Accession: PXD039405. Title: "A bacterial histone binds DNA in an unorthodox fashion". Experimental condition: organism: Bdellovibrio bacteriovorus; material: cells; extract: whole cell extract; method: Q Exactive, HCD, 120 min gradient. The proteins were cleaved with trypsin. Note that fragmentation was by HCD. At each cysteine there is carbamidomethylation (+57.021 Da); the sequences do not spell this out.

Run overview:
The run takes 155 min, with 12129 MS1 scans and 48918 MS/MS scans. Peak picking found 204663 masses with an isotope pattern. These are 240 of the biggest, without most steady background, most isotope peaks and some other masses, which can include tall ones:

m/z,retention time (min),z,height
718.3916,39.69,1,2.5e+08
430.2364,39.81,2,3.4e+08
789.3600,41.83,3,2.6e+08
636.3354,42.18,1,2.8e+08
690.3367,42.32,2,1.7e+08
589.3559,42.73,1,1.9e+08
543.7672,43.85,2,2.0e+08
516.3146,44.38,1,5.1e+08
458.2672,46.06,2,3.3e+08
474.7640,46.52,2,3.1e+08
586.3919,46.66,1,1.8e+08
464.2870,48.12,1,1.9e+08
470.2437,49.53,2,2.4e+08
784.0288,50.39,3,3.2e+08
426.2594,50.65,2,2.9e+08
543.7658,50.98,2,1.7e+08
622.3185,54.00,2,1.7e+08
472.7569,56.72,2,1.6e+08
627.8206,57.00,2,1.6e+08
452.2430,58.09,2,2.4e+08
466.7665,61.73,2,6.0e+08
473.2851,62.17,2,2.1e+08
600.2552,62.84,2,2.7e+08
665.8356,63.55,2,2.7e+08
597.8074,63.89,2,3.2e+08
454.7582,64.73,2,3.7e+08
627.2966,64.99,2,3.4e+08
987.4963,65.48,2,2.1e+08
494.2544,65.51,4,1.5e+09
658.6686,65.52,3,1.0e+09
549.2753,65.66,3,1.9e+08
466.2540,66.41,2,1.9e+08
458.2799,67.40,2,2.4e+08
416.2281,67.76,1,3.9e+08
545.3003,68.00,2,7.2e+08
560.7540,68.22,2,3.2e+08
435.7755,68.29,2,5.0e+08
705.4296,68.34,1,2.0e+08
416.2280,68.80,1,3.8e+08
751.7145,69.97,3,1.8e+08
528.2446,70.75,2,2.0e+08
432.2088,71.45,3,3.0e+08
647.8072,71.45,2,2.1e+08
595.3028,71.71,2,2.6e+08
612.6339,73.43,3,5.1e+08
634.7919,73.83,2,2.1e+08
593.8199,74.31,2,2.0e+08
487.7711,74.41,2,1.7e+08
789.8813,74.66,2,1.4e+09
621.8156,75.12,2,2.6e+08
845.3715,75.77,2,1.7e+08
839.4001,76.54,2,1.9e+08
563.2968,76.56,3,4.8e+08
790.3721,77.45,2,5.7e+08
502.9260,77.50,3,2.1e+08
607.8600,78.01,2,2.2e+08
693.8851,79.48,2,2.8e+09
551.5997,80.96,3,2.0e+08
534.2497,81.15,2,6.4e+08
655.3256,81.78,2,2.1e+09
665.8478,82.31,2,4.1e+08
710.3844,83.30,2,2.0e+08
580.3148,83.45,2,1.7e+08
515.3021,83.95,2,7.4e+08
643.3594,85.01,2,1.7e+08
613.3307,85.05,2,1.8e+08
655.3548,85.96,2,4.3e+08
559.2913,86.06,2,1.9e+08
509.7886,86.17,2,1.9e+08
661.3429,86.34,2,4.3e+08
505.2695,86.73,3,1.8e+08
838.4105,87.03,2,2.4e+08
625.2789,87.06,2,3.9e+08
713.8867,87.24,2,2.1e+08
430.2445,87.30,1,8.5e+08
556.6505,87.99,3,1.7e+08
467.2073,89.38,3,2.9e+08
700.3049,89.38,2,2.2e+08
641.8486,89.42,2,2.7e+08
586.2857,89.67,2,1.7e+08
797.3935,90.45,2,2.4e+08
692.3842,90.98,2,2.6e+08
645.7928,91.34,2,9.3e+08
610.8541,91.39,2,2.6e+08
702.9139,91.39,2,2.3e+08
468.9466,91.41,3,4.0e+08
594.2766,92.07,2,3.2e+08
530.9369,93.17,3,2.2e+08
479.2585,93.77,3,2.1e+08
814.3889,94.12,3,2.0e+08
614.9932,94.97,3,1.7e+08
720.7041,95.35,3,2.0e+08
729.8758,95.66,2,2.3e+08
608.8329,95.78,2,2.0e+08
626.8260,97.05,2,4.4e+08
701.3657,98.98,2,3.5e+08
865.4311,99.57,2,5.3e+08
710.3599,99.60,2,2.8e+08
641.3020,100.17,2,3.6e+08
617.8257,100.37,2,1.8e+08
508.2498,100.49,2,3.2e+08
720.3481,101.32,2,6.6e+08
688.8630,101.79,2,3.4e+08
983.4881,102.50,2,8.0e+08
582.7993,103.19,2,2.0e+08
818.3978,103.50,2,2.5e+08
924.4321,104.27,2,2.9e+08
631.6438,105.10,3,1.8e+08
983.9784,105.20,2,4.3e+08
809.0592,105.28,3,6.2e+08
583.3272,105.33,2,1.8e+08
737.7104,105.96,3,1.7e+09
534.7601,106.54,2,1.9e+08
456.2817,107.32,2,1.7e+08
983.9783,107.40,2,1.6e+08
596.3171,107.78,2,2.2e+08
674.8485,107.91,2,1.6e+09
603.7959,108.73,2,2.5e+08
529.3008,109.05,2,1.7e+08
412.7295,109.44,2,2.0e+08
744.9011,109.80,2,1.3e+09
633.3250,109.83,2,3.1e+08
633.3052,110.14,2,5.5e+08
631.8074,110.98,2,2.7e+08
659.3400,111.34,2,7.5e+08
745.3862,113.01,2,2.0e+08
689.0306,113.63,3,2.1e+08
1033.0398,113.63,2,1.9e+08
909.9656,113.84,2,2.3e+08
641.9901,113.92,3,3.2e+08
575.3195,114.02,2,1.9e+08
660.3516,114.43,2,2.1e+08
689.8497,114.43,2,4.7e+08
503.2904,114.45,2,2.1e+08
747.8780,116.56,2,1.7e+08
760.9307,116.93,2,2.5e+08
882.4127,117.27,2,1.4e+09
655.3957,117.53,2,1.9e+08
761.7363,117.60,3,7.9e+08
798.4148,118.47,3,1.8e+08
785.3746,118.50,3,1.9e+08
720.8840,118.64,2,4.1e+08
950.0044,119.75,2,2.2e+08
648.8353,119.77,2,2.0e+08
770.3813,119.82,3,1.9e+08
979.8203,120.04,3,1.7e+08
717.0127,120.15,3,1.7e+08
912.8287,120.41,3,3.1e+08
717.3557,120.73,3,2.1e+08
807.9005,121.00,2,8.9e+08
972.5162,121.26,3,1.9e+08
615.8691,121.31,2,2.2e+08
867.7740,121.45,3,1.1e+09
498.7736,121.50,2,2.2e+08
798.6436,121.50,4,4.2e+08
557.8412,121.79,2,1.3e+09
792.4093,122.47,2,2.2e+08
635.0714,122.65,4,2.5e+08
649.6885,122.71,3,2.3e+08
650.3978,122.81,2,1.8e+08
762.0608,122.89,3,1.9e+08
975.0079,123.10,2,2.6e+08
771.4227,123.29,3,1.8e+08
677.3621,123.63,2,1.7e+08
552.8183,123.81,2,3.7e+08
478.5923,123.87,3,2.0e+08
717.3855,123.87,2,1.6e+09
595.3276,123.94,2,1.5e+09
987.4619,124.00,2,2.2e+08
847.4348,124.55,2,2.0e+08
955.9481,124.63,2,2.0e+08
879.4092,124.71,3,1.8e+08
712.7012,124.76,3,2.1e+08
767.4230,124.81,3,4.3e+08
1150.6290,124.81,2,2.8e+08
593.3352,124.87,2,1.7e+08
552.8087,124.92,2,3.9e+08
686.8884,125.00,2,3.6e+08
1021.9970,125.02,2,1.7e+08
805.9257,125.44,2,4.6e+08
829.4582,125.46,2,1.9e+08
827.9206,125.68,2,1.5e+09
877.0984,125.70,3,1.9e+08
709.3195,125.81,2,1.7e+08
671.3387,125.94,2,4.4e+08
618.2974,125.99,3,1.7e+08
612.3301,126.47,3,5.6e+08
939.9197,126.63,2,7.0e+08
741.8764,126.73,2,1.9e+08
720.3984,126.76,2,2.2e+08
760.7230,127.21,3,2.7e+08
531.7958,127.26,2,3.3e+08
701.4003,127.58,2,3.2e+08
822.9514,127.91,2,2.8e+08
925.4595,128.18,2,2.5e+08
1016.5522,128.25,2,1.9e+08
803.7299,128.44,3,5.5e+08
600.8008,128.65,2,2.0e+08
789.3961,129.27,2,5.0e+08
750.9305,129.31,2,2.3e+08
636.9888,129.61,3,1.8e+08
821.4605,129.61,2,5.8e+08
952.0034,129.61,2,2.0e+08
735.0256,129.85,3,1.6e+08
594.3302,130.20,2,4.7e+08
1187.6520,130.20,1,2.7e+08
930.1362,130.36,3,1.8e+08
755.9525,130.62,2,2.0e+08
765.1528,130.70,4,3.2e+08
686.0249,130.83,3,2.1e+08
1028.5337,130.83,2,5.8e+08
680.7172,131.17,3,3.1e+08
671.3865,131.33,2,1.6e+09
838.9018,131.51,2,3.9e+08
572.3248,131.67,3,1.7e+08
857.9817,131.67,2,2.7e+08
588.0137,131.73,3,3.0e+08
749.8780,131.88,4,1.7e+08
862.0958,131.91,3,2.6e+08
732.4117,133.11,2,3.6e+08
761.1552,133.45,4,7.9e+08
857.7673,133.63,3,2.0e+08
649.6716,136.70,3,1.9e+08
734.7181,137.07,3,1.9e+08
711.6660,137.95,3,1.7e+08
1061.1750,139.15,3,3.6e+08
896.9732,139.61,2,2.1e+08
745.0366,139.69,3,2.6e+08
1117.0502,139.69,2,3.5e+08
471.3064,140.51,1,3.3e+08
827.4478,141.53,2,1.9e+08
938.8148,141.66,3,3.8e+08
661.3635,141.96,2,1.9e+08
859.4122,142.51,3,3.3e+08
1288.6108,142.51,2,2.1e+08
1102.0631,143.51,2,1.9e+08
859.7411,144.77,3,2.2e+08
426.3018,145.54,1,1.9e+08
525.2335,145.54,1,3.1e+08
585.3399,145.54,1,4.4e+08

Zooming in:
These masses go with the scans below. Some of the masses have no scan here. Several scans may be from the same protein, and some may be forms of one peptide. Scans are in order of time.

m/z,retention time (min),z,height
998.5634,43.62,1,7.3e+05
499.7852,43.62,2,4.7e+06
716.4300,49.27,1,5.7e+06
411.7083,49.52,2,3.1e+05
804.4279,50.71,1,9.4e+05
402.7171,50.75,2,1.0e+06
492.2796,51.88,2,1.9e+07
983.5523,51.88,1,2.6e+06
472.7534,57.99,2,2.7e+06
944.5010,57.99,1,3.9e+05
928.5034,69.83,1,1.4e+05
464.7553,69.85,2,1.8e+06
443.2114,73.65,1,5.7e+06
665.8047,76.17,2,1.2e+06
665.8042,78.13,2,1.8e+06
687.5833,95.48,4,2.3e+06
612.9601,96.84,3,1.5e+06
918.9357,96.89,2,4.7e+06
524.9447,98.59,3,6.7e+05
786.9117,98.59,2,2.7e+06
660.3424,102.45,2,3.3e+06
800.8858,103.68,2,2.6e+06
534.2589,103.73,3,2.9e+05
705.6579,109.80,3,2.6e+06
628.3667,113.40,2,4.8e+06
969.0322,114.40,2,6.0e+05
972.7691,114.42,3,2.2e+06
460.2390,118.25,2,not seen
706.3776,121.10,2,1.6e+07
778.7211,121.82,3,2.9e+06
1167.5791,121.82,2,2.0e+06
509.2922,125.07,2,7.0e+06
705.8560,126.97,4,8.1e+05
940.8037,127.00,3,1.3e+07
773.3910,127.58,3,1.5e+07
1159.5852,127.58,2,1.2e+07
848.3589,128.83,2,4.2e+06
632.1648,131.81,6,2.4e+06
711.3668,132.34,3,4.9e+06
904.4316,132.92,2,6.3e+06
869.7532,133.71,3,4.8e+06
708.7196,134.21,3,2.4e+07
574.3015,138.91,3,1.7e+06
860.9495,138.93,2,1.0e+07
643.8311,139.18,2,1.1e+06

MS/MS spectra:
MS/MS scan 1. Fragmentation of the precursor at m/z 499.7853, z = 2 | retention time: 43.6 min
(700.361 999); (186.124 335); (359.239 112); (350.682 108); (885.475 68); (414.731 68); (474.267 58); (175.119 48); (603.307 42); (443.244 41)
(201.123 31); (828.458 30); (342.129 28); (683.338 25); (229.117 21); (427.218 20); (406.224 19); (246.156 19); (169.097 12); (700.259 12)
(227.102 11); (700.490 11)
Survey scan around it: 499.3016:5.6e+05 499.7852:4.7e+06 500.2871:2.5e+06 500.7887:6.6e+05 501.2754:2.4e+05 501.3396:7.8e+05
Ranked matches:
1) IGKPEDIAR (very high)
Marked peaks: 175.119 -> y1; 186.124 -> int(GK); 201.123 -> int(DI-CO); 227.102 -> int(PE); 229.117 -> int(DI); 246.156 -> y2; 342.129 -> int(PED); 350.682 -> y6^2+; 359.239 -> y3; 406.224 -> y7-NH3^2+; 414.731 -> y7^2+; 443.244 -> y8^2+; 474.267 -> y4; 603.307 -> y5; 683.338 -> y6-NH3; 700.361 -> y6; 828.458 -> y7; 885.475 -> y8

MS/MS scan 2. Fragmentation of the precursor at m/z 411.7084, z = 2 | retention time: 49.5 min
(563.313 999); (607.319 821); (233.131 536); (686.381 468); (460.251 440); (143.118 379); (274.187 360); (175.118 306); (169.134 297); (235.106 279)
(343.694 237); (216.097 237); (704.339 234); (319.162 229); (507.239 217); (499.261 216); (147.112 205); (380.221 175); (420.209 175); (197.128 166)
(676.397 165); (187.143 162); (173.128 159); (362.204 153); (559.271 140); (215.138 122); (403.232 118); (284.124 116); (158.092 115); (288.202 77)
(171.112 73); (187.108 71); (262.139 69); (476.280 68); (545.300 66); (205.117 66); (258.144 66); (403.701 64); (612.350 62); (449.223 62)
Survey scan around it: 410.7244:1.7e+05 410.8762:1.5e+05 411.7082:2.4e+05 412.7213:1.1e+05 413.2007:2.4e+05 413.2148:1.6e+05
Ranked matches:
1) TNFGEVR (very high)
Marked peaks: 158.092 -> y1-NH3; 175.118 -> y1; 216.097 -> b2; 274.187 -> y2; 403.232 -> y3; 460.251 -> y4; 607.319 -> y5; 704.339 -> y6-NH3

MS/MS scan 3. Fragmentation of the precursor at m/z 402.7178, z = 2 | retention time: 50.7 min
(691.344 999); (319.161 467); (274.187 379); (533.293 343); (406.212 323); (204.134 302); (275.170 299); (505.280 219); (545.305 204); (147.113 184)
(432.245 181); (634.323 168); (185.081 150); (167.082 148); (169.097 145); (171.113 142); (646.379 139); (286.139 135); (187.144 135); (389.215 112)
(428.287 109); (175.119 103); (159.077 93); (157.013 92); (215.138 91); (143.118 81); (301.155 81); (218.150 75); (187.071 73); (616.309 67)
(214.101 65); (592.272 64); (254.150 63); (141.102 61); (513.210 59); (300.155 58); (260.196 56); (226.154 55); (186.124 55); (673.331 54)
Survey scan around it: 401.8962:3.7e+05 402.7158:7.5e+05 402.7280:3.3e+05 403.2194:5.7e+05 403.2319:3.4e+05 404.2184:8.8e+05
Ranked matches:
1) LGEVMGAK (very high)
Marked peaks: 143.118 -> a2; 147.113 -> y1; 159.077 -> int(GE-CO); 171.113 -> b2; 187.071 -> int(GE); 218.150 -> y2; 275.170 -> y3; 286.139 -> int(GEV); 300.155 -> b3; 406.212 -> y4; 505.280 -> y5; 616.309 -> y6-H2O; 634.323 -> y6; 673.331 -> y7-H2O; 691.344 -> y7

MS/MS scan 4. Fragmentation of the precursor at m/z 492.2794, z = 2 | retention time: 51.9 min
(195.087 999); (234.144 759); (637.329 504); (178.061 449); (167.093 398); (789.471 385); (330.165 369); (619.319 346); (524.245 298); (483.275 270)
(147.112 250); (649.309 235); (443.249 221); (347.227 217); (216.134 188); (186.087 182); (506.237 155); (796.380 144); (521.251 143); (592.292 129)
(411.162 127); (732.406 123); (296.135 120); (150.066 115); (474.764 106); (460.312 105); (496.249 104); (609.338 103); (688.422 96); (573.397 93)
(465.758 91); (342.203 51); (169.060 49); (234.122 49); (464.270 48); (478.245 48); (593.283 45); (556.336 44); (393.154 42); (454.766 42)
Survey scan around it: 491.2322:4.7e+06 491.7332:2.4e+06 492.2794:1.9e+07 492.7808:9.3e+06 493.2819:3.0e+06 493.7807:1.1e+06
Ranked matches:
1) GHTDLLISK (very high)
Marked peaks: 147.112 -> y1; 167.093 -> a2; 195.087 -> b2; 216.134 -> y2-H2O; 234.144 -> y2; 296.135 -> b3; 330.165 -> int(TDL); 342.203 -> int(DLL); 347.227 -> y3; 393.154 -> b4-H2O; 411.162 -> b4; 443.249 -> int(TDLL); 454.766 -> y8-H2O^2+; 460.312 -> y4; 483.275 -> precursor-H2O^2+; 496.249 -> a5; 506.237 -> b5-H2O; 524.245 -> b5; 573.397 -> y5; 609.338 -> a6; 619.319 -> b6-H2O; 637.329 -> b6; 688.422 -> y6; 732.406 -> b7-H2O; 789.471 -> y7

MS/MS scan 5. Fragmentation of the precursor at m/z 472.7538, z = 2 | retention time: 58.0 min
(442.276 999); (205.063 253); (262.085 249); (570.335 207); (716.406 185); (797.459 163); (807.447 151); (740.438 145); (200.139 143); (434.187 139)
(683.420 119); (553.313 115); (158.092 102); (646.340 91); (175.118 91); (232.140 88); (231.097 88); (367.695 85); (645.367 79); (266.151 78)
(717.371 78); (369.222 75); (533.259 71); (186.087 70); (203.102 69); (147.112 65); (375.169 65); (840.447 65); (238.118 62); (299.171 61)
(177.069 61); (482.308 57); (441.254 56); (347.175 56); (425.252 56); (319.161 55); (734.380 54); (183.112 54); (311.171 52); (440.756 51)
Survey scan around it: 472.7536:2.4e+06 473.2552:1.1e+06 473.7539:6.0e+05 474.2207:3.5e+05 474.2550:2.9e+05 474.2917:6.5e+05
Ranked matches:
1) M[+15.9949]GGLQPLGR (very high)
Marked peaks: 158.092 -> y1-NH3; 175.118 -> y1; 177.069 -> a2; 205.063 -> b2; 232.140 -> y2; 262.085 -> b3; 299.171 -> int(GLQ); 311.171 -> b4-CH4SO; 347.175 -> a4; 375.169 -> b4; 425.252 -> y4-NH3; 440.756 -> precursor-CH4SO^2+; 441.254 -> precursor-CH4SO^2+ 13C; 442.276 -> y4; 553.313 -> y5-NH3; 570.335 -> y5; 683.420 -> y6; 740.438 -> y7; 797.459 -> y8

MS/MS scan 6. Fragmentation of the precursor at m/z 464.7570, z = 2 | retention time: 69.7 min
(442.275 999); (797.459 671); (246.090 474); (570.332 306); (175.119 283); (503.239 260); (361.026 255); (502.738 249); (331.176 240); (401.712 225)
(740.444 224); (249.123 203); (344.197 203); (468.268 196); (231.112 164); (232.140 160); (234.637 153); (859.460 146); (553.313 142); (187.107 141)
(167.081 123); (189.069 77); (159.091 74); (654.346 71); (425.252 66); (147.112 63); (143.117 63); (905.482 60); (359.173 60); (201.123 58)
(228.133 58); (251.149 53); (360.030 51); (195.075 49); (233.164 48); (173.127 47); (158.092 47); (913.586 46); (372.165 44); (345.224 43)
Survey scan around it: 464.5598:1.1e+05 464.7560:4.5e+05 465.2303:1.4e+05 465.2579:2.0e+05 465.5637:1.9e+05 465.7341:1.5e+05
Against scan 5, the neutral mass is about 15.99 Da lighter. The peaks in common include scan 5's y1, y2, y4, y5, y7 and y8. Shifted by that mass: scan 5's b2 to 189.069, b3 to 246.090, b4 to 359.173.
Ranked matches:
1) MGGLQPLGR (very high)
Marked peaks: 158.092 -> y1-NH3; 175.119 -> y1; 189.069 -> b2; 228.133 -> int(GGL); 232.140 -> y2; 246.090 -> b3; 331.176 -> a4; 345.224 -> y3; 359.173 -> b4; 425.252 -> y4-NH3; 442.275 -> y4; 553.313 -> y5-NH3; 570.332 -> y5; 740.444 -> y7; 797.459 -> y8

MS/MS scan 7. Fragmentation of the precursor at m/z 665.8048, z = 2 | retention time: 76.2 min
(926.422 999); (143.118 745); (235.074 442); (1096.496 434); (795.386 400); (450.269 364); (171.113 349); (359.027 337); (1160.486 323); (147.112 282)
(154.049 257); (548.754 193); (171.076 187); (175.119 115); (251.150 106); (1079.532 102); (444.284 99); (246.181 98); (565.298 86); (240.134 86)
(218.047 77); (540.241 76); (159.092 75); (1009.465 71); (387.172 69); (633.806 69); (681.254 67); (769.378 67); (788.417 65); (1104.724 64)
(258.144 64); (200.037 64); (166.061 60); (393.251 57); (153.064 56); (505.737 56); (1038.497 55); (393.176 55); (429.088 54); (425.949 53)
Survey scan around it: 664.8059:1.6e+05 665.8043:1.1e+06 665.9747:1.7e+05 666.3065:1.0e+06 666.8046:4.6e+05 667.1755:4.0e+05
Ranked matches:
1) AVSM[+15.9949]METDGFVK (very high)
Marked peaks: 143.118 -> a2; 147.112 -> y1; 171.113 -> b2; 235.074 -> int(SM[+15.9949]); 240.134 -> b3-H2O; 246.181 -> y2; 258.144 -> b3; 387.172 -> b4-H2O; 393.251 -> y3; 450.269 -> y4; 565.298 -> y5; 633.806 -> precursor-CH4SO^2+; 795.386 -> y7; 926.422 -> y8; 1009.465 -> y9-CH4SO; 1096.496 -> y10-CH4SO; 1160.486 -> y10

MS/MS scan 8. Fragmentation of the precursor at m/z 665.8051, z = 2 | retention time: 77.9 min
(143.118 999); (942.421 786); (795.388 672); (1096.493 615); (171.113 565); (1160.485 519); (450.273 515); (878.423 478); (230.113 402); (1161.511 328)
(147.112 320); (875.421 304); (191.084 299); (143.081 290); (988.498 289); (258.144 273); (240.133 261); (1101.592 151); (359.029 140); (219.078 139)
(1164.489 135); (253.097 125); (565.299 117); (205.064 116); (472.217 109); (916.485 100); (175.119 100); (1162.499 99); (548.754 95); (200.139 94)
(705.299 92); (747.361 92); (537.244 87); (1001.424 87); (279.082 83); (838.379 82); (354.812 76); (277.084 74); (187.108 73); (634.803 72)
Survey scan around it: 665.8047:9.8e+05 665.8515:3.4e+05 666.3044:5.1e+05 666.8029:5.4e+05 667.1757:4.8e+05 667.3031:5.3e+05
Same precursor as scan 7, but 2 min later. A modification may sit on another residue here, which would move the fragments between the two sites. Recurring here: scan 7's b2, b3, y1, y4, y5, y7 and y10.
Ranked matches:
1) AVSMM[+15.9949]ETDGFVK (very high)
Marked peaks: 143.118 -> a2; 147.112 -> y1; 171.113 -> b2; 187.108 -> int(VS); 191.084 -> int(SM-CO); 219.078 -> int(SM); 240.133 -> b3-H2O; 258.144 -> b3; 277.084 -> int(M[+15.9949]E); 279.082 -> int(MM[+15.9949]); 450.273 -> y4; 565.299 -> y5; 795.388 -> y7; 878.423 -> y8-CH4SO; 942.421 -> y8; 1096.493 -> y10-CH4SO; 1160.485 -> y10

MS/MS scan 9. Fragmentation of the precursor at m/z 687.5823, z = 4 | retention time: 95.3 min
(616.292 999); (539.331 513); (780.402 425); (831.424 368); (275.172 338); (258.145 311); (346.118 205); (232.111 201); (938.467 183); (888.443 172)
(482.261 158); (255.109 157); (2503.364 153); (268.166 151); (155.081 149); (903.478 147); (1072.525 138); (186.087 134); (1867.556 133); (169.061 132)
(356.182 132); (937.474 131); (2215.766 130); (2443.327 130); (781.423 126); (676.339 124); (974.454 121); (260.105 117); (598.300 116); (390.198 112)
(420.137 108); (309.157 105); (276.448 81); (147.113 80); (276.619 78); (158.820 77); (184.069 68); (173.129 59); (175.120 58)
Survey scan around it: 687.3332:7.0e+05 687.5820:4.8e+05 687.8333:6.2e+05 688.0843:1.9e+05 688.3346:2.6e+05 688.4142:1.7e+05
Ranked matches:
1) ANCVCPGLVDTPIHQFHALPEDQK as its M+1 isotope (high)
Marked peaks: 147.113 -> y1; 155.081 -> int(PG); 169.061 -> b2-NH3; 186.087 -> b2; 232.111 -> int(CV-CO); 258.145 -> y2-NH3; 260.105 -> int(CV); 268.166 -> int(PGL); 275.172 -> y2; 346.118 -> b3; 390.198 -> y3; 420.137 -> int(CVC); 482.261 -> int(PGLVD); 616.292 -> y5; 780.402 -> y13^2+; 888.443 -> y15^2+; 937.474 -> y8

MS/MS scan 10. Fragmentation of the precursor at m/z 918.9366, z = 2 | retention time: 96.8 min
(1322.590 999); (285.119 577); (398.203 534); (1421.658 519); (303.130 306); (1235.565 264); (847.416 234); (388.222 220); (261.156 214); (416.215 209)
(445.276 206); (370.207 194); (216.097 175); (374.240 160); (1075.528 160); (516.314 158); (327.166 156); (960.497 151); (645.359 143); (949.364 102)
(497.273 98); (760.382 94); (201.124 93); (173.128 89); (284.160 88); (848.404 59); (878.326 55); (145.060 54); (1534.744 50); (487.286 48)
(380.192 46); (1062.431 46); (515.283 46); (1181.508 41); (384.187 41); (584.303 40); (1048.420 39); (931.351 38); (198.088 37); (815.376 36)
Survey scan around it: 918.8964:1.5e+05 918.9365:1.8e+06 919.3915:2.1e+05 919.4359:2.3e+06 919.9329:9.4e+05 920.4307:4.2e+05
Ranked matches:
1) SGASIVSCDLSDEAALNK (very high)
Marked peaks: 145.060 -> b2; 173.128 -> int(SI-CO); 198.088 -> b3-H2O; 201.124 -> int(SI); 216.097 -> b3; 261.156 -> y2; 285.119 -> b4-H2O; 303.130 -> b4; 370.207 -> int(AALN); 374.240 -> y3; 388.222 -> a5; 398.203 -> b5-H2O; 416.215 -> b5; 445.276 -> y4; 487.286 -> a6; 497.273 -> b6-H2O; 515.283 -> b6; 516.314 -> y5; 584.303 -> b7-H2O; 645.359 -> y6; 760.382 -> y7; 847.416 -> y8; 960.497 -> y9; 1075.528 -> y10; 1235.565 -> y11; 1322.590 -> y12; 1421.658 -> y13; 1534.744 -> y14

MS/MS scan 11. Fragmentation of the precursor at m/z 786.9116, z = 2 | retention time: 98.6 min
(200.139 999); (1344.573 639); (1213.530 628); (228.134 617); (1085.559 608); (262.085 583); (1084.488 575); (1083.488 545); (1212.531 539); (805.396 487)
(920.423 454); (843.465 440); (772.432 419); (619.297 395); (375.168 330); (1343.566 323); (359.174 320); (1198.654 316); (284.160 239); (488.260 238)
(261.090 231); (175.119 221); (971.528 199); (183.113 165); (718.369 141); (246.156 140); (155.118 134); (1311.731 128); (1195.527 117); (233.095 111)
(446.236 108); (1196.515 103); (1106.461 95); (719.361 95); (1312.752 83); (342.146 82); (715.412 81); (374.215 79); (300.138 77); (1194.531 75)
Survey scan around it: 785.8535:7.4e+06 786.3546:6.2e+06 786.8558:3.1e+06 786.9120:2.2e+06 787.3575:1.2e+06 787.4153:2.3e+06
Ranked matches:
1) TCIINQAGGLVAEAR (very high)
Marked peaks: 175.119 -> y1; 246.156 -> y2; 262.085 -> b2; 375.168 -> b3; 446.236 -> y4; 715.412 -> y7; 772.432 -> y8; 843.465 -> y9; 971.528 -> y10; 1085.559 -> y11; 1198.654 -> y12; 1311.731 -> y13
Likely interfering peptide: NLMEYDSVMNAQR (2+, m/z 785.85): 228.134 -> b2; 359.174 -> b3; 374.215 -> y3; 488.260 -> y4; 619.297 -> y5; 718.369 -> y6; 805.396 -> y7; 920.423 -> y8; 1083.488 -> y9; 1212.531 -> y10; 1343.566 -> y11

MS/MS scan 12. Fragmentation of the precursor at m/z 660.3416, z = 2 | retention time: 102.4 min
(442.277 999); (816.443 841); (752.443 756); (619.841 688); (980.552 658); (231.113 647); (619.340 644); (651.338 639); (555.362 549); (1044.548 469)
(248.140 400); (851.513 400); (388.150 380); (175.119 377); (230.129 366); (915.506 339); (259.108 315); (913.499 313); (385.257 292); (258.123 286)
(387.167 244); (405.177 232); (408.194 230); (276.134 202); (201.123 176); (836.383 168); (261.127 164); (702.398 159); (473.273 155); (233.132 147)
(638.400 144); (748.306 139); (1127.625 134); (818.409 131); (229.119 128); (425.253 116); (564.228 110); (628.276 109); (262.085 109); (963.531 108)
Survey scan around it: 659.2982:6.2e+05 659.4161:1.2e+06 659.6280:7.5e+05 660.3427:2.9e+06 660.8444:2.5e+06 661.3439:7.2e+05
Ranked matches:
1) QFEVNM[+15.9949]LGPLR (very high)
Marked peaks: 175.119 -> y1; 201.123 -> int(EV-CO); 229.119 -> int(EV); 233.132 -> int(M[+15.9949]L-CO); 248.140 -> a2; 258.123 -> b2-H2O; 259.108 -> b2-NH3; 261.127 -> int(M[+15.9949]L); 262.085 -> int(NM[+15.9949]); 276.134 -> b2; 385.257 -> y3; 387.167 -> b3-H2O; 388.150 -> b3-NH3; 405.177 -> b3; 425.253 -> y4-NH3; 442.277 -> y4; 555.362 -> y5; 638.400 -> y6-CH4SO; 651.338 -> precursor-H2O^2+; 702.398 -> y6; 752.443 -> y7-CH4SO; 816.443 -> y7; 851.513 -> y8-CH4SO; 915.506 -> y8; 980.552 -> y9-CH4SO; 1044.548 -> y9; 1127.625 -> y10-CH4SO

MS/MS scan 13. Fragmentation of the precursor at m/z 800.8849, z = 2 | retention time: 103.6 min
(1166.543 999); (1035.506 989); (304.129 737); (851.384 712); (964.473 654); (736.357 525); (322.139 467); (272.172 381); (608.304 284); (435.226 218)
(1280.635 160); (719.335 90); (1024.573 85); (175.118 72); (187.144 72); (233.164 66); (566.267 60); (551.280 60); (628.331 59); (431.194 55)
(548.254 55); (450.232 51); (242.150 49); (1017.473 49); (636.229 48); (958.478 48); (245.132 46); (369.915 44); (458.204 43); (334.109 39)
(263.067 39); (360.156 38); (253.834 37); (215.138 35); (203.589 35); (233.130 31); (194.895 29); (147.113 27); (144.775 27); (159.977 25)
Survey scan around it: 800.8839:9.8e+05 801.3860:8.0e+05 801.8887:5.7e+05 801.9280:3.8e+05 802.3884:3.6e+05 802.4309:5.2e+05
Ranked matches:
1) SSFIMAIDQGTTSSR (very high)
Marked peaks: 175.118 -> y1; 245.132 -> int(IM); 304.129 -> b3-H2O; 322.139 -> b3; 431.194 -> int(MAID); 435.226 -> b4; 450.232 -> y4; 548.254 -> b5-H2O; 551.280 -> y5; 566.267 -> b5; 608.304 -> y6; 719.335 -> y7-NH3; 736.357 -> y7; 851.384 -> y8; 964.473 -> y9; 1035.506 -> y10; 1166.543 -> y11

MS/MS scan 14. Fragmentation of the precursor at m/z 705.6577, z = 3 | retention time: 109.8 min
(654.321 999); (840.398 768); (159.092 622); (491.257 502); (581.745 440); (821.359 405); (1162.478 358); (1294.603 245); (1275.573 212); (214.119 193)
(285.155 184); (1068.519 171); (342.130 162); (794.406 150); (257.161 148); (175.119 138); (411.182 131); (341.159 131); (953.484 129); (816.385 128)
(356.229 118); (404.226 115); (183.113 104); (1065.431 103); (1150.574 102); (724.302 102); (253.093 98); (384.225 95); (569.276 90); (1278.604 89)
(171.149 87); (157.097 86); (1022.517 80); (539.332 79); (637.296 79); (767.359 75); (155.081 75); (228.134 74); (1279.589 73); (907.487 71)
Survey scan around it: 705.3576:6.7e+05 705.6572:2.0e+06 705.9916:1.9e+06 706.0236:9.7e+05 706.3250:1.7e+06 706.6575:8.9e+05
Ranked matches:
1) PGWVEHDPEDIWYSTQR (very high)
Marked peaks: 155.081 -> b2; 159.092 -> imm W; 175.119 -> y1; 253.093 -> int(HD); 341.159 -> b3; 342.130 -> int(DPE); 404.226 -> y3; 411.182 -> b7^2+; 491.257 -> y4; 569.276 -> b5; 581.745 -> b10^2+; 637.296 -> y5-NH3; 654.321 -> y5; 821.359 -> b7; 840.398 -> y6; 953.484 -> y7; 1068.519 -> y8; 1162.478 -> b10; 1275.573 -> b11; 1294.603 -> y10

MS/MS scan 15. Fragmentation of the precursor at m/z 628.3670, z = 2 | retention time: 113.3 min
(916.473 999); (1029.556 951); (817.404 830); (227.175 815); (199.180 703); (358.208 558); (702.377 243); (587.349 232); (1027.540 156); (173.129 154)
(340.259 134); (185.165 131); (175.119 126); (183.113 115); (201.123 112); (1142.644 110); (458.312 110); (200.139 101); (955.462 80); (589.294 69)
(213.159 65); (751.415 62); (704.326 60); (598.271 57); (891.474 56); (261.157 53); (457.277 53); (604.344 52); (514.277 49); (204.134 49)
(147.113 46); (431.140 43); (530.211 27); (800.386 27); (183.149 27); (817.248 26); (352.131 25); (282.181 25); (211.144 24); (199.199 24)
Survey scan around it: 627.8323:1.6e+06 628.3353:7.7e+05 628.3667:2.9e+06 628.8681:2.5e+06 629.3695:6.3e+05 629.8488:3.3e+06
Ranked matches:
1) ILIVDDEALVR (very high)
Marked peaks: 175.119 -> y1; 185.165 -> int(IV-CO); 199.180 -> a2; 213.159 -> int(IV); 227.175 -> b2; 340.259 -> b3; 431.140 -> int(DDEA); 458.312 -> y4; 587.349 -> y5; 702.377 -> y6; 817.404 -> y7; 916.473 -> y8; 1029.556 -> y9; 1142.644 -> y10

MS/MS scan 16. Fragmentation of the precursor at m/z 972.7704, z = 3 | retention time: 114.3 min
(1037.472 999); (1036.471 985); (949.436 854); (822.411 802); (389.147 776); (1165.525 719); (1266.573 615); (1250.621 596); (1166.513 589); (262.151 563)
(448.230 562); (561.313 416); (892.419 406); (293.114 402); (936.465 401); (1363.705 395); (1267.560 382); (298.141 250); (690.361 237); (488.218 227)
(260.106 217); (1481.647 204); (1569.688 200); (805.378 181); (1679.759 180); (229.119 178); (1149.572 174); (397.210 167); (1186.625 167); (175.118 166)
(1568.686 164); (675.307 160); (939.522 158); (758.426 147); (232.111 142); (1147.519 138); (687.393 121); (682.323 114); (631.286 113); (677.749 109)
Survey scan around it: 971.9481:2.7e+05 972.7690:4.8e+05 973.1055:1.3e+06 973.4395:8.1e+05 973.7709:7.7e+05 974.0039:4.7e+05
Ranked matches:
1) VECVVNNAGIYESNTTESGSDELWSR (very high)
Marked peaks: 175.118 -> y1; 229.119 -> b2; 232.111 -> int(CV-CO); 260.106 -> int(CV); 262.151 -> y2; 293.114 -> int(YE); 389.147 -> b3; 448.230 -> y3; 488.218 -> b4; 561.313 -> y4; 675.307 -> y12-H2O^2+; 690.361 -> y5; 805.378 -> y6; 892.419 -> y7; 949.436 -> y8; 1036.471 -> y9; 1037.472 -> y9 13C; 1147.519 -> y10-H2O; 1165.525 -> y10; 1266.573 -> y11; 1481.647 -> y13; 1568.686 -> y14; 1569.688 -> y14 13C

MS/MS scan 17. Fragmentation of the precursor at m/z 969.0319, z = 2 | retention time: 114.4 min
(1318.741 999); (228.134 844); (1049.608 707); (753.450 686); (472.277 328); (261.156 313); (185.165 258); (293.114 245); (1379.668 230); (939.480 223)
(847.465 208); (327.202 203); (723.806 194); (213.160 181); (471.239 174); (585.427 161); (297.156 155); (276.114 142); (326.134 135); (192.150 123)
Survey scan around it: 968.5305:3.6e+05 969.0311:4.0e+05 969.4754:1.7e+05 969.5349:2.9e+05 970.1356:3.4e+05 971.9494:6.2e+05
Ranked matches:
1) LNVQYPTAPQAPLAPLDK as its M+1 isotope (high)
Marked peaks: 228.134 -> b2; 297.156 -> int(APQ); 327.202 -> b3; 472.277 -> y4; 753.450 -> y7; 1049.608 -> y10; 1318.741 -> y13

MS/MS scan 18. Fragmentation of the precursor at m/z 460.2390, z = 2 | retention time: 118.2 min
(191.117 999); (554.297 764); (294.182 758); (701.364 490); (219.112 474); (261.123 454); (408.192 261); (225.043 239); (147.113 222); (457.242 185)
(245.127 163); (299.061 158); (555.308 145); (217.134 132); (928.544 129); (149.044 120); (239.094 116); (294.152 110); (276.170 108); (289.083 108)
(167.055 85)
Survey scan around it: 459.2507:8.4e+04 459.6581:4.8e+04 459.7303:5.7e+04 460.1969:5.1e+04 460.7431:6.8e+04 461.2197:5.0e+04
Ranked matches:
1) AFFPYFK (very high)
Marked peaks: 147.113 -> y1; 191.117 -> a2; 217.134 -> int(FP-CO); 219.112 -> b2; 245.127 -> int(FP); 261.123 -> int(PY); 276.170 -> y2-H2O; 294.182 -> y2; 408.192 -> int(FPY); 457.242 -> y3; 554.297 -> y4; 701.364 -> y5

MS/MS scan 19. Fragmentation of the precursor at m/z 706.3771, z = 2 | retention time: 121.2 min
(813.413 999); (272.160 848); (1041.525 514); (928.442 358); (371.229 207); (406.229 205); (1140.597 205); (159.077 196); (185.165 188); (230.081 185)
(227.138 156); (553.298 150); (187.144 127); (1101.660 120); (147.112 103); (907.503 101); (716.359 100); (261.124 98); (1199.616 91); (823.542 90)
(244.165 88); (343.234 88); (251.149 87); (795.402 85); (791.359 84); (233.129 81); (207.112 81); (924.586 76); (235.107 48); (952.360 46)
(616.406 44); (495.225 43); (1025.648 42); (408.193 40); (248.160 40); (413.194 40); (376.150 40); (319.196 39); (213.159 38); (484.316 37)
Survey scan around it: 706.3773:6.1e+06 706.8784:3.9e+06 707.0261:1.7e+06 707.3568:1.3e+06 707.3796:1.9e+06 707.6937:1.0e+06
Ranked matches:
1) TGLVLDPYFSATK (very high)
Marked peaks: 147.112 -> y1; 159.077 -> b2; 185.165 -> int(LV-CO); 207.112 -> int(FS-CO); 213.159 -> int(LV); 233.129 -> int(PY-CO); 235.107 -> int(FS); 244.165 -> a3; 248.160 -> y2; 261.124 -> int(PY); 272.160 -> b3; 319.196 -> y3; 343.234 -> a4; 371.229 -> b4; 376.150 -> int(DPY); 406.229 -> y4; 408.193 -> int(PYF); 484.316 -> b5; 495.225 -> int(PYFS); 553.298 -> y5; 716.359 -> y6; 795.402 -> y7-H2O; 813.413 -> y7; 928.442 -> y8; 1041.525 -> y9; 1140.597 -> y10

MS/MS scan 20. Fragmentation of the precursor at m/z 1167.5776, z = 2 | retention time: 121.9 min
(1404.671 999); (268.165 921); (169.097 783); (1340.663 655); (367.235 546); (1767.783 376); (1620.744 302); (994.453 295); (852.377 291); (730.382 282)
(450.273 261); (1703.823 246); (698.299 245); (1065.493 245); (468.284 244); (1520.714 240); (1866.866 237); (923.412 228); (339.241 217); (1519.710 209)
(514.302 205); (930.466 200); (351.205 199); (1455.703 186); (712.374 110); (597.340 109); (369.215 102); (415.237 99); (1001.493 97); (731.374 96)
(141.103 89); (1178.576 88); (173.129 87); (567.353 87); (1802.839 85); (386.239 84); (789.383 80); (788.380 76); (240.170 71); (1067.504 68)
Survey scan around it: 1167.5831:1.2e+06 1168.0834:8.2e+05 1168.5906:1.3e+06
Ranked matches:
1) TVPAVVFTDPEIAAAGM[+15.9949]TEAEAK (very high)
Marked peaks: 141.103 -> int(PA-CO); 169.097 -> int(PA); 173.129 -> a2; 268.165 -> int(VPA); 351.205 -> b4-H2O; 367.235 -> int(VPAV); 369.215 -> b4; 450.273 -> b5-H2O; 468.284 -> b5; 514.302 -> int(PAVVF); 567.353 -> b6; 788.380 -> y8-CH4SO; 852.377 -> y8; 923.412 -> y9; 994.453 -> y10; 1001.493 -> y11-CH4SO; 1065.493 -> y11; 1178.576 -> y12; 1404.671 -> y14; 1455.703 -> y15-CH4SO; 1519.710 -> y15; 1520.714 -> y15 13C; 1620.744 -> y16; 1703.823 -> y17-CH4SO; 1767.783 -> y17; 1866.866 -> y18

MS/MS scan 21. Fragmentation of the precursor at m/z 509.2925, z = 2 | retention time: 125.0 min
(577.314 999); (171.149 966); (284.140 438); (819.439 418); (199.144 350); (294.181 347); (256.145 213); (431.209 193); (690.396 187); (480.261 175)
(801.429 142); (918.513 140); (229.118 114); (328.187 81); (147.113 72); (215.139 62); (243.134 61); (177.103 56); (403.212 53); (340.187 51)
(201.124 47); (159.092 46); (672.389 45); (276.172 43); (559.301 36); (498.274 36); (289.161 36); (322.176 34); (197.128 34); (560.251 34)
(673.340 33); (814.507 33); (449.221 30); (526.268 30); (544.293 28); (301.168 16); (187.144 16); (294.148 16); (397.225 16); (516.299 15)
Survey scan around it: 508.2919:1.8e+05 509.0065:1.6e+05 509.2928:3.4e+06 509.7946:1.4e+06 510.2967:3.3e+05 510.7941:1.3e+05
Ranked matches:
1) VVELPWFK (very high)
Marked peaks: 147.113 -> y1; 159.092 -> imm W; 171.149 -> a2; 199.144 -> b2; 201.124 -> int(VE-CO); 215.139 -> int(EL-CO); 229.118 -> int(VE); 243.134 -> int(EL); 256.145 -> int(PW-CO); 276.172 -> y2-H2O; 284.140 -> int(PW); 289.161 -> y4^2+; 294.181 -> y2; 322.176 -> int(ELP-H2O); 328.187 -> b3; 340.187 -> int(ELP); 397.225 -> int(LPW); 431.209 -> int(PWF); 480.261 -> y3; 526.268 -> int(ELPW); 544.293 -> int(LPWF); 559.301 -> y4-H2O; 577.314 -> y4; 690.396 -> y5; 801.429 -> y6-H2O; 819.439 -> y6; 918.513 -> y7

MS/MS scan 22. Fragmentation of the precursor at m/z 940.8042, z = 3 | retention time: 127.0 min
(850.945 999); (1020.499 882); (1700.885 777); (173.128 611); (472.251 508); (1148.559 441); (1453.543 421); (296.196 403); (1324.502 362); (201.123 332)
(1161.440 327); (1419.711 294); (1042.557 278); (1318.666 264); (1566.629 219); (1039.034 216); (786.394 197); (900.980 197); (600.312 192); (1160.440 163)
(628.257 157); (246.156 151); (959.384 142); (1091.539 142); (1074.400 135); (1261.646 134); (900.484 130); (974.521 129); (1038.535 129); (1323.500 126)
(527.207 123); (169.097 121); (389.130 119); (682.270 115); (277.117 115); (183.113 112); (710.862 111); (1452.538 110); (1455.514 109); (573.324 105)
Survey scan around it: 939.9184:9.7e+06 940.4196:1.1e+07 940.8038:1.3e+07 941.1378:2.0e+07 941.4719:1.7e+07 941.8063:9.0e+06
Ranked matches:
1) TVDGTDGVEFVPALTGLGAPHWQPEAR (very high)
Marked peaks: 169.097 -> int(PA); 173.128 -> a2; 183.113 -> b2-H2O; 201.123 -> b2; 246.156 -> y2; 277.117 -> int(EF); 389.130 -> int(DGTD); 472.251 -> y4; 600.312 -> y5; 628.257 -> b7-H2O; 786.394 -> y6; 850.945 -> y16^2+; 900.484 -> y17^2+; 900.980 -> y17^2+ 13C; 1020.499 -> y8; 1038.535 -> y19^2+; 1039.034 -> y19^2+ 13C; 1091.539 -> y9; 1148.559 -> y10; 1261.646 -> y11; 1318.666 -> y12; 1419.711 -> y13; 1700.885 -> y16

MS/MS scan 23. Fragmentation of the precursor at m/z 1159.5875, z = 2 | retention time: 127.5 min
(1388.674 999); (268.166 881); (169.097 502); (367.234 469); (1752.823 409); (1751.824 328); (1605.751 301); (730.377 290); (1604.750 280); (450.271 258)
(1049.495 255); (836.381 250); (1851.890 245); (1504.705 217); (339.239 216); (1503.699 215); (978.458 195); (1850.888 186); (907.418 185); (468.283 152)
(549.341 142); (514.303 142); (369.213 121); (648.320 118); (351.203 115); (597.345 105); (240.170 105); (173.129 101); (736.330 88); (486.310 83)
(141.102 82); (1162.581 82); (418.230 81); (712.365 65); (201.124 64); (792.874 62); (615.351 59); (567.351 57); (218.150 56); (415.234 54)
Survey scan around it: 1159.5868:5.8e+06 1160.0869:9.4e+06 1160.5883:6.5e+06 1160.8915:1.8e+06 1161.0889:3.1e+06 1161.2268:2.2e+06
Relative to scan 20, the neutral mass is about 15.98 Da lighter. Shared peaks include that scan's b4, b5 and b6. Shifted by that mass: that scan's y8 to 836.381, y9 to 907.418, y10 to 978.458, y11 to 1049.495, y12 to 1162.581.
Ranked matches:
1) TVPAVVFTDPEIAAAGMTEAEAK (very high)
Marked peaks: 141.102 -> int(PA-CO); 169.097 -> int(PA); 173.129 -> a2; 201.124 -> b2; 218.150 -> y2; 268.166 -> int(VPA); 351.203 -> b4-H2O; 367.234 -> int(VPAV); 369.213 -> b4; 418.230 -> y4; 450.271 -> b5-H2O; 468.283 -> b5; 514.303 -> int(PAVVF); 549.341 -> b6-H2O; 567.351 -> b6; 615.351 -> int(PAVVFT); 648.320 -> y6; 836.381 -> y8; 907.418 -> y9; 978.458 -> y10; 1049.495 -> y11; 1162.581 -> y12; 1388.674 -> y14; 1503.699 -> y15; 1504.705 -> y15 13C; 1604.750 -> y16; 1605.751 -> y16 13C; 1751.824 -> y17; 1752.823 -> y17 13C; 1850.888 -> y18; 1851.890 -> y18 13C

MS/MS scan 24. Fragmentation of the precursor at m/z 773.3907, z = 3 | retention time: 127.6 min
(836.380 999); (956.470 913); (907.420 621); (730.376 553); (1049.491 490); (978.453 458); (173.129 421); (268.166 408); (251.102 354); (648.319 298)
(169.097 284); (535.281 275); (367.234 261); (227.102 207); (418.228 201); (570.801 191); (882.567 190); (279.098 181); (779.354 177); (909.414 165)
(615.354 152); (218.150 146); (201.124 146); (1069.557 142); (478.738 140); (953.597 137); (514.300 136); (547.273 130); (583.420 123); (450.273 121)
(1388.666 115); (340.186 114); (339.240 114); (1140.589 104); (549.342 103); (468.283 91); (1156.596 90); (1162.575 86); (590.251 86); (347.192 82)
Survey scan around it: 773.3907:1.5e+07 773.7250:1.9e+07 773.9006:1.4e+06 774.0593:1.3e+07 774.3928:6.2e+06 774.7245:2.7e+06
Same neutral mass as scan 23, at another charge and at about the same time. Recurring here: scan 23's y4, y6, y8, y9, y10, y11, y12 and y14.
Ranked matches:
1) TVPAVVFTDPEIAAAGMTEAEAK (very high)
Marked peaks: 169.097 -> int(PA); 173.129 -> a2; 201.124 -> b2; 218.150 -> y2; 227.102 -> int(PE); 268.166 -> int(VPA); 340.186 -> int(PEI); 347.192 -> y3; 367.234 -> int(VPAV); 418.228 -> y4; 450.273 -> b5-H2O; 468.283 -> b5; 514.300 -> int(PAVVF); 547.273 -> y5; 549.342 -> b6-H2O; 615.354 -> int(PAVVFT); 648.319 -> y6; 779.354 -> y7; 836.380 -> y8; 907.420 -> y9; 978.453 -> y10; 1049.491 -> y11; 1156.596 -> b11; 1162.575 -> y12; 1388.666 -> y14

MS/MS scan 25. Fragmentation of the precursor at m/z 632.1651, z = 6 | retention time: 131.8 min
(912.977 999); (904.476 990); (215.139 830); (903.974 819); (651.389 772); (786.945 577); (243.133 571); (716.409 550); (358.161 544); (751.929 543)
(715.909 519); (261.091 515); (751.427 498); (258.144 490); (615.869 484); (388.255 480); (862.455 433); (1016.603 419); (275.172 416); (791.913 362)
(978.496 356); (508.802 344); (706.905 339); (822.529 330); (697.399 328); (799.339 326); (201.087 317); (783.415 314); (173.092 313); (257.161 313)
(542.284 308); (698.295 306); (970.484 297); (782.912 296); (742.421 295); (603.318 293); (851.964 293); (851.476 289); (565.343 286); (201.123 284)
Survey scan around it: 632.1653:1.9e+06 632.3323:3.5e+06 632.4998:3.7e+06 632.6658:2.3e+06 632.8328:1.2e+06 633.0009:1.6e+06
Ranked matches:
1) IEDLALSIHPHPTLGETMMEAAEATLGHAIHIIQK (very high)
Marked peaks: 173.092 -> int(AT); 201.087 -> int(EA); 201.123 -> int(LS); 215.139 -> a2; 243.133 -> b2; 257.161 -> y2-H2O; 258.144 -> y2-NH3; 261.091 -> int(ME); 275.172 -> y2; 358.161 -> b3; 388.255 -> y3; 508.802 -> y9^2+; 542.284 -> b5; 565.343 -> y10^2+; 615.869 -> y11^2+; 651.389 -> y12^2+; 706.905 -> y13-H2O^2+; 715.909 -> y13^2+; 716.409 -> y13^2+ 13C; 742.421 -> y14-H2O^2+; 751.427 -> y14^2+; 751.929 -> y14^2+ 13C; 786.945 -> y15^2+; 851.476 -> y16^2+; 862.455 -> b16^2+; 903.974 -> b17-H2O^2+; 904.476 -> b17-H2O^2+ 13C; 912.977 -> b17^2+; 978.496 -> b18^2+; 1016.603 -> y9

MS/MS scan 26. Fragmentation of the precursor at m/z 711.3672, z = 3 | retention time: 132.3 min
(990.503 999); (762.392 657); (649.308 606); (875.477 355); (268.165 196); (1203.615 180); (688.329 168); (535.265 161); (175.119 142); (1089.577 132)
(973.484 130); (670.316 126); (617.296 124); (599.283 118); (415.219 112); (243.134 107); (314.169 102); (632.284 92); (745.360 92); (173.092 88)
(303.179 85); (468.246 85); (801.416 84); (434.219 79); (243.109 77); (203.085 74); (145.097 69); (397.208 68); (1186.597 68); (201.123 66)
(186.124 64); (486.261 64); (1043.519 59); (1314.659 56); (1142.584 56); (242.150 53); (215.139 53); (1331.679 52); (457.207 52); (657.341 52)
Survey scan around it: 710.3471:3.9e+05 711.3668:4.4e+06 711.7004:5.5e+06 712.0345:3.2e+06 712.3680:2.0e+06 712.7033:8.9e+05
Ranked matches:
1) ATLEAMALQNVDILNTMQR (very high)
Marked peaks: 145.097 -> a2; 173.092 -> b2; 175.119 -> y1; 203.085 -> int(AM); 215.139 -> int(TL); 242.150 -> int(LQ); 243.109 -> int(QN); 243.134 -> int(LE); 268.165 -> b3-H2O; 303.179 -> y2; 314.169 -> int(LEA); 397.208 -> b4-H2O; 415.219 -> b4; 434.219 -> y3; 457.207 -> int(QNVD); 468.246 -> b5-H2O; 535.265 -> y4; 599.283 -> b6-H2O; 617.296 -> b6; 632.284 -> y5-NH3; 649.308 -> y5; 657.341 -> y11-H2O^2+; 670.316 -> b7-H2O; 688.329 -> b7; 745.360 -> y6-NH3; 762.392 -> y6; 801.416 -> b8; 875.477 -> y7; 973.484 -> y8-NH3; 990.503 -> y8; 1043.519 -> b10; 1089.577 -> y9; 1142.584 -> b11; 1186.597 -> y10-NH3; 1203.615 -> y10; 1331.679 -> y11

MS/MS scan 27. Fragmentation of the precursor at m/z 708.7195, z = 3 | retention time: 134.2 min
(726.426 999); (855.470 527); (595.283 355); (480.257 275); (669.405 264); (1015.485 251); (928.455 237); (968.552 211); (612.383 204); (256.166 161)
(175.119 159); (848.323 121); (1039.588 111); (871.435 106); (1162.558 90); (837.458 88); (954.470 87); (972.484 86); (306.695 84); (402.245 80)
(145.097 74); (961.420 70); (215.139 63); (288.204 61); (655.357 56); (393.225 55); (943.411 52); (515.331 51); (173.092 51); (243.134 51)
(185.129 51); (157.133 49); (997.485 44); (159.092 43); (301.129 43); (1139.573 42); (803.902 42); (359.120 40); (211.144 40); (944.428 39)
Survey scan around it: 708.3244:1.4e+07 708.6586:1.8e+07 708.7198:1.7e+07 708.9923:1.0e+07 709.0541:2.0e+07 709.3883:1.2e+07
Ranked matches:
1) AALVNWTESLALEGGPLNIR (very high)
Marked peaks: 157.133 -> int(AL-CO); 159.092 -> imm W; 175.119 -> y1; 185.129 -> int(AL); 211.144 -> int(PL); 215.139 -> int(LE-CO); 243.134 -> int(LE); 256.166 -> b3; 288.204 -> y2; 301.129 -> int(NW); 306.695 -> y5^2+; 402.245 -> y3; 515.331 -> y4; 612.383 -> y5; 655.357 -> b6; 669.405 -> y6; 726.426 -> y7; 837.458 -> y8-H2O; 855.470 -> y8; 954.470 -> b9-H2O; 968.552 -> y9; 972.484 -> b9; 1039.588 -> y10; 1139.573 -> b11-NH3

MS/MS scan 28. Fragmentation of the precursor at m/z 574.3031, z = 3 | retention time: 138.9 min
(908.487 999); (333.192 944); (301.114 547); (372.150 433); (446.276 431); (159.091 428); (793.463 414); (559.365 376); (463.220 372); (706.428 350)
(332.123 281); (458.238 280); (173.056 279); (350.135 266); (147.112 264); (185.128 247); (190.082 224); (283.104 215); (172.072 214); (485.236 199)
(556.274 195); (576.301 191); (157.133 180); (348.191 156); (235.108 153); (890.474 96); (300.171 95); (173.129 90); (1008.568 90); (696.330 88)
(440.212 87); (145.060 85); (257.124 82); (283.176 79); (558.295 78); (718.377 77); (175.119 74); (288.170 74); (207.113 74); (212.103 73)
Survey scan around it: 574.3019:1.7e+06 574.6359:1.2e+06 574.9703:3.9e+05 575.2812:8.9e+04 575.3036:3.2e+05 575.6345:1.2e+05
Ranked matches:
1) DGQALAGTVDSFLLWK (very high)
Marked peaks: 145.060 -> a2; 147.112 -> y1; 157.133 -> int(AL-CO); 159.091 -> imm W; 173.056 -> b2; 185.128 -> int(AL); 207.113 -> int(SF-CO); 235.108 -> int(SF); 257.124 -> int(GQA); 283.104 -> b3-H2O; 300.171 -> int(LW); 301.114 -> b3; 332.123 -> int(DSF-H2O); 333.192 -> y2; 348.191 -> int(SFL); 350.135 -> int(DSF); 372.150 -> b4; 446.276 -> y3; 463.220 -> int(DSFL); 485.236 -> b5; 556.274 -> b6; 559.365 -> y4; 696.330 -> b8-H2O; 706.428 -> y5; 793.463 -> y6; 890.474 -> y7-H2O; 908.487 -> y7

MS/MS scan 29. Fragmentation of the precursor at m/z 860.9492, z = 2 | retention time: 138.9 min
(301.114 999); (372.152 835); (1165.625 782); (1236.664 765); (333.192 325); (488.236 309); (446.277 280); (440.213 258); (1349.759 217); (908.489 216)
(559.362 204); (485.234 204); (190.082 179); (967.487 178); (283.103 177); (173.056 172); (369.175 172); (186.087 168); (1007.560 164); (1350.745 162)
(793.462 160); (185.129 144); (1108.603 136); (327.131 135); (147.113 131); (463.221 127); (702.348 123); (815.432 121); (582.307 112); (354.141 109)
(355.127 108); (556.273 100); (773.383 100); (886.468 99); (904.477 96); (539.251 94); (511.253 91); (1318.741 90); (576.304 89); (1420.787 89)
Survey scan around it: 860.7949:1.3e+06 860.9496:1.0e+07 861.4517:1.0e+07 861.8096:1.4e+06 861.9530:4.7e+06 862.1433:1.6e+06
Same neutral mass as scan 28, at another charge and at about the same time. Shared peaks include scan 28's b5, b6, y1, y2, y3, y4, y6 and y7.
Ranked matches:
1) DGQALAGTVDSFLLWK (very high)
Marked peaks: 147.113 -> y1; 173.056 -> b2; 185.129 -> int(AL); 186.087 -> int(GQ); 283.103 -> b3-H2O; 301.114 -> b3; 333.192 -> y2; 354.141 -> b4-H2O; 355.127 -> b4-NH3; 372.152 -> b4; 446.277 -> y3; 463.221 -> int(DSFL); 485.234 -> b5; 539.251 -> b6-NH3; 556.273 -> b6; 559.362 -> y4; 793.462 -> y6; 908.489 -> y7; 1007.560 -> y8; 1108.603 -> y9; 1165.625 -> y10; 1236.664 -> y11; 1349.759 -> y12; 1420.787 -> y13

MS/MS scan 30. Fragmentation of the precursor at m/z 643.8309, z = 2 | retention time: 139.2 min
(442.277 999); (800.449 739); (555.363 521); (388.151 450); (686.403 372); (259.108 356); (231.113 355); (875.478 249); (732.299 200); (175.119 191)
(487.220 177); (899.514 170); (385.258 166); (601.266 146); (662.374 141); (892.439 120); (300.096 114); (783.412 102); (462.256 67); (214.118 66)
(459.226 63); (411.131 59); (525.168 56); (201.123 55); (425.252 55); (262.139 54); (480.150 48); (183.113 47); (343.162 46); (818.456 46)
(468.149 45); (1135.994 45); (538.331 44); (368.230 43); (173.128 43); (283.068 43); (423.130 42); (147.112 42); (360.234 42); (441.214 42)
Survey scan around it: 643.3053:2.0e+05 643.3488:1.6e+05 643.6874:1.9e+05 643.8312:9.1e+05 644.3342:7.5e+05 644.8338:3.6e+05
Compared with scan 12, the neutral mass is about 33.02 Da lighter. Recurring here: scan 12's y1, y3, y4 and y5.
Ranked matches:
1) [-17.0265]-QFEVNMLGPLR (very high)
Marked peaks: 175.119 -> y1; 214.118 -> int(VN); 231.113 -> a2; 259.108 -> b2; 343.162 -> int(EVN); 368.230 -> y3-NH3; 385.258 -> y3; 388.151 -> b3; 425.252 -> y4-NH3; 442.277 -> y4; 459.226 -> a4; 487.220 -> b4; 538.331 -> y5-NH3; 555.363 -> y5; 601.266 -> b5; 686.403 -> y6; 732.299 -> b6; 800.449 -> y7; 899.514 -> y8

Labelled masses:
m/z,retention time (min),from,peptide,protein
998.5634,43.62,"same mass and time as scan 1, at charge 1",IGKPEDIAR,fabG
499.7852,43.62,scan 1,IGKPEDIAR,fabG
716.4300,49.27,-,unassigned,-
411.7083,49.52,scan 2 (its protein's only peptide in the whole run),TNFGEVR,Membrane protein (Q6MMP8) (rests on one peptide)
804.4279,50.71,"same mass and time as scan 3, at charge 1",LGEVMGAK,fabG
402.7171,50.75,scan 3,LGEVMGAK,fabG
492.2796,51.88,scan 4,GHTDLLISK,pdhD
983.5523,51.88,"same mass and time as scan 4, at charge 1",GHTDLLISK,pdhD
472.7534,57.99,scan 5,M[+15.9949]GGLQPLGR,fabG
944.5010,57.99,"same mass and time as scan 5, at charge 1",M[+15.9949]GGLQPLGR,fabG
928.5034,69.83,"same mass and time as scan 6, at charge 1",MGGLQPLGR,fabG
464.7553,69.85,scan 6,MGGLQPLGR,fabG
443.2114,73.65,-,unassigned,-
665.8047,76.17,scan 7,AVSM[+15.9949]METDGFVK,pdhD
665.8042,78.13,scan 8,AVSMM[+15.9949]ETDGFVK,pdhD
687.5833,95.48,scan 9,ANCVCPGLVDTPIHQFHALPEDQK as its M+1 isotope,fabG
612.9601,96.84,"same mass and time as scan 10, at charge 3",SGASIVSCDLSDEAALNK,fabG
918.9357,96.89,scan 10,SGASIVSCDLSDEAALNK,fabG
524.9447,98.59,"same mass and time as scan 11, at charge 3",TCIINQAGGLVAEAR,glpK
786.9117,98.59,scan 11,TCIINQAGGLVAEAR,glpK
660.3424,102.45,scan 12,QFEVNM[+15.9949]LGPLR,fabG
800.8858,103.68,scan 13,SSFIMAIDQGTTSSR,glpK
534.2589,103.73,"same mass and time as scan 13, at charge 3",SSFIMAIDQGTTSSR,glpK
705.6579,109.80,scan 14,PGWVEHDPEDIWYSTQR,glpK
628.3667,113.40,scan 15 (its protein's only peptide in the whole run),ILIVDDEALVR,Putative response regulator (Q6MQ62) (rests on one peptide)
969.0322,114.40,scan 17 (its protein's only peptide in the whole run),LNVQYPTAPQAPLAPLDK as its M+1 isotope,Membrane protein (Q6MMP8) (rests on one peptide)
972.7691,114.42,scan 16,VECVVNNAGIYESNTTESGSDELWSR,fabG
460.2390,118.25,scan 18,AFFPYFK,fabG
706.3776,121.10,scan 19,TGLVLDPYFSATK,glpK
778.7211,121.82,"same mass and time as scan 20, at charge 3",TVPAVVFTDPEIAAAGM[+15.9949]TEAEAK,pdhD
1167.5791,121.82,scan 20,TVPAVVFTDPEIAAAGM[+15.9949]TEAEAK,pdhD
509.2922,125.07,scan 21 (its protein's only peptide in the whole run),VVELPWFK,queC (rests on one peptide)
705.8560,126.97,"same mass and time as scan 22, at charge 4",TVDGTDGVEFVPALTGLGAPHWQPEAR,glpK
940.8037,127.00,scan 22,TVDGTDGVEFVPALTGLGAPHWQPEAR,glpK
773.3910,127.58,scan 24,TVPAVVFTDPEIAAAGMTEAEAK,pdhD
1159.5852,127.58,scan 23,TVPAVVFTDPEIAAAGMTEAEAK,pdhD
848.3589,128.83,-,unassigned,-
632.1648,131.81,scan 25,IEDLALSIHPHPTLGETMMEAAEATLGHAIHIIQK,pdhD
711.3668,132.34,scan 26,ATLEAMALQNVDILNTMQR,glpK
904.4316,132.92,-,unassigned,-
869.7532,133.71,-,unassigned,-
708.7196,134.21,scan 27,AALVNWTESLALEGGPLNIR,fabG
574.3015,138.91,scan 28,DGQALAGTVDSFLLWK,glpK
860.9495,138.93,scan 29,DGQALAGTVDSFLLWK,glpK
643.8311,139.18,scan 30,[-17.0265]-QFEVNMLGPLR,fabG

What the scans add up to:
- Scans 1, 3, 5, 6, 9, 10, 12, 16, 18, 27 and 30: 9 peptides of Oxidoreductase (fabG, Q6MLN8). These scans cover residues 121-138, 140-147, 151-187, 191-197, 227-270 and 277-294 of its 321 residues.
- Scans 2 and 17: 2 peptides of Membrane protein (Bd1578, Q6MMP8). These scans cover residues 170-176 and 227-244 of its 434 residues.
- Scans 4, 7, 8, 20, 23, 24 and 25: 4 peptides of Dihydrolipoyl dehydrogenase (pdhD, Q6MPR7). These scans cover residues 345-367, 370-378, 387-398 and 435-469 of its 473 residues.
- Scans 11, 13, 14, 19, 22, 26, 28 and 29: 7 peptides of Glycerol kinase (glpK, Q6MJQ2). These scans cover residues 4-33, 43-59, 129-141, 158-173, 337-363 and 381-399 of its 495 residues.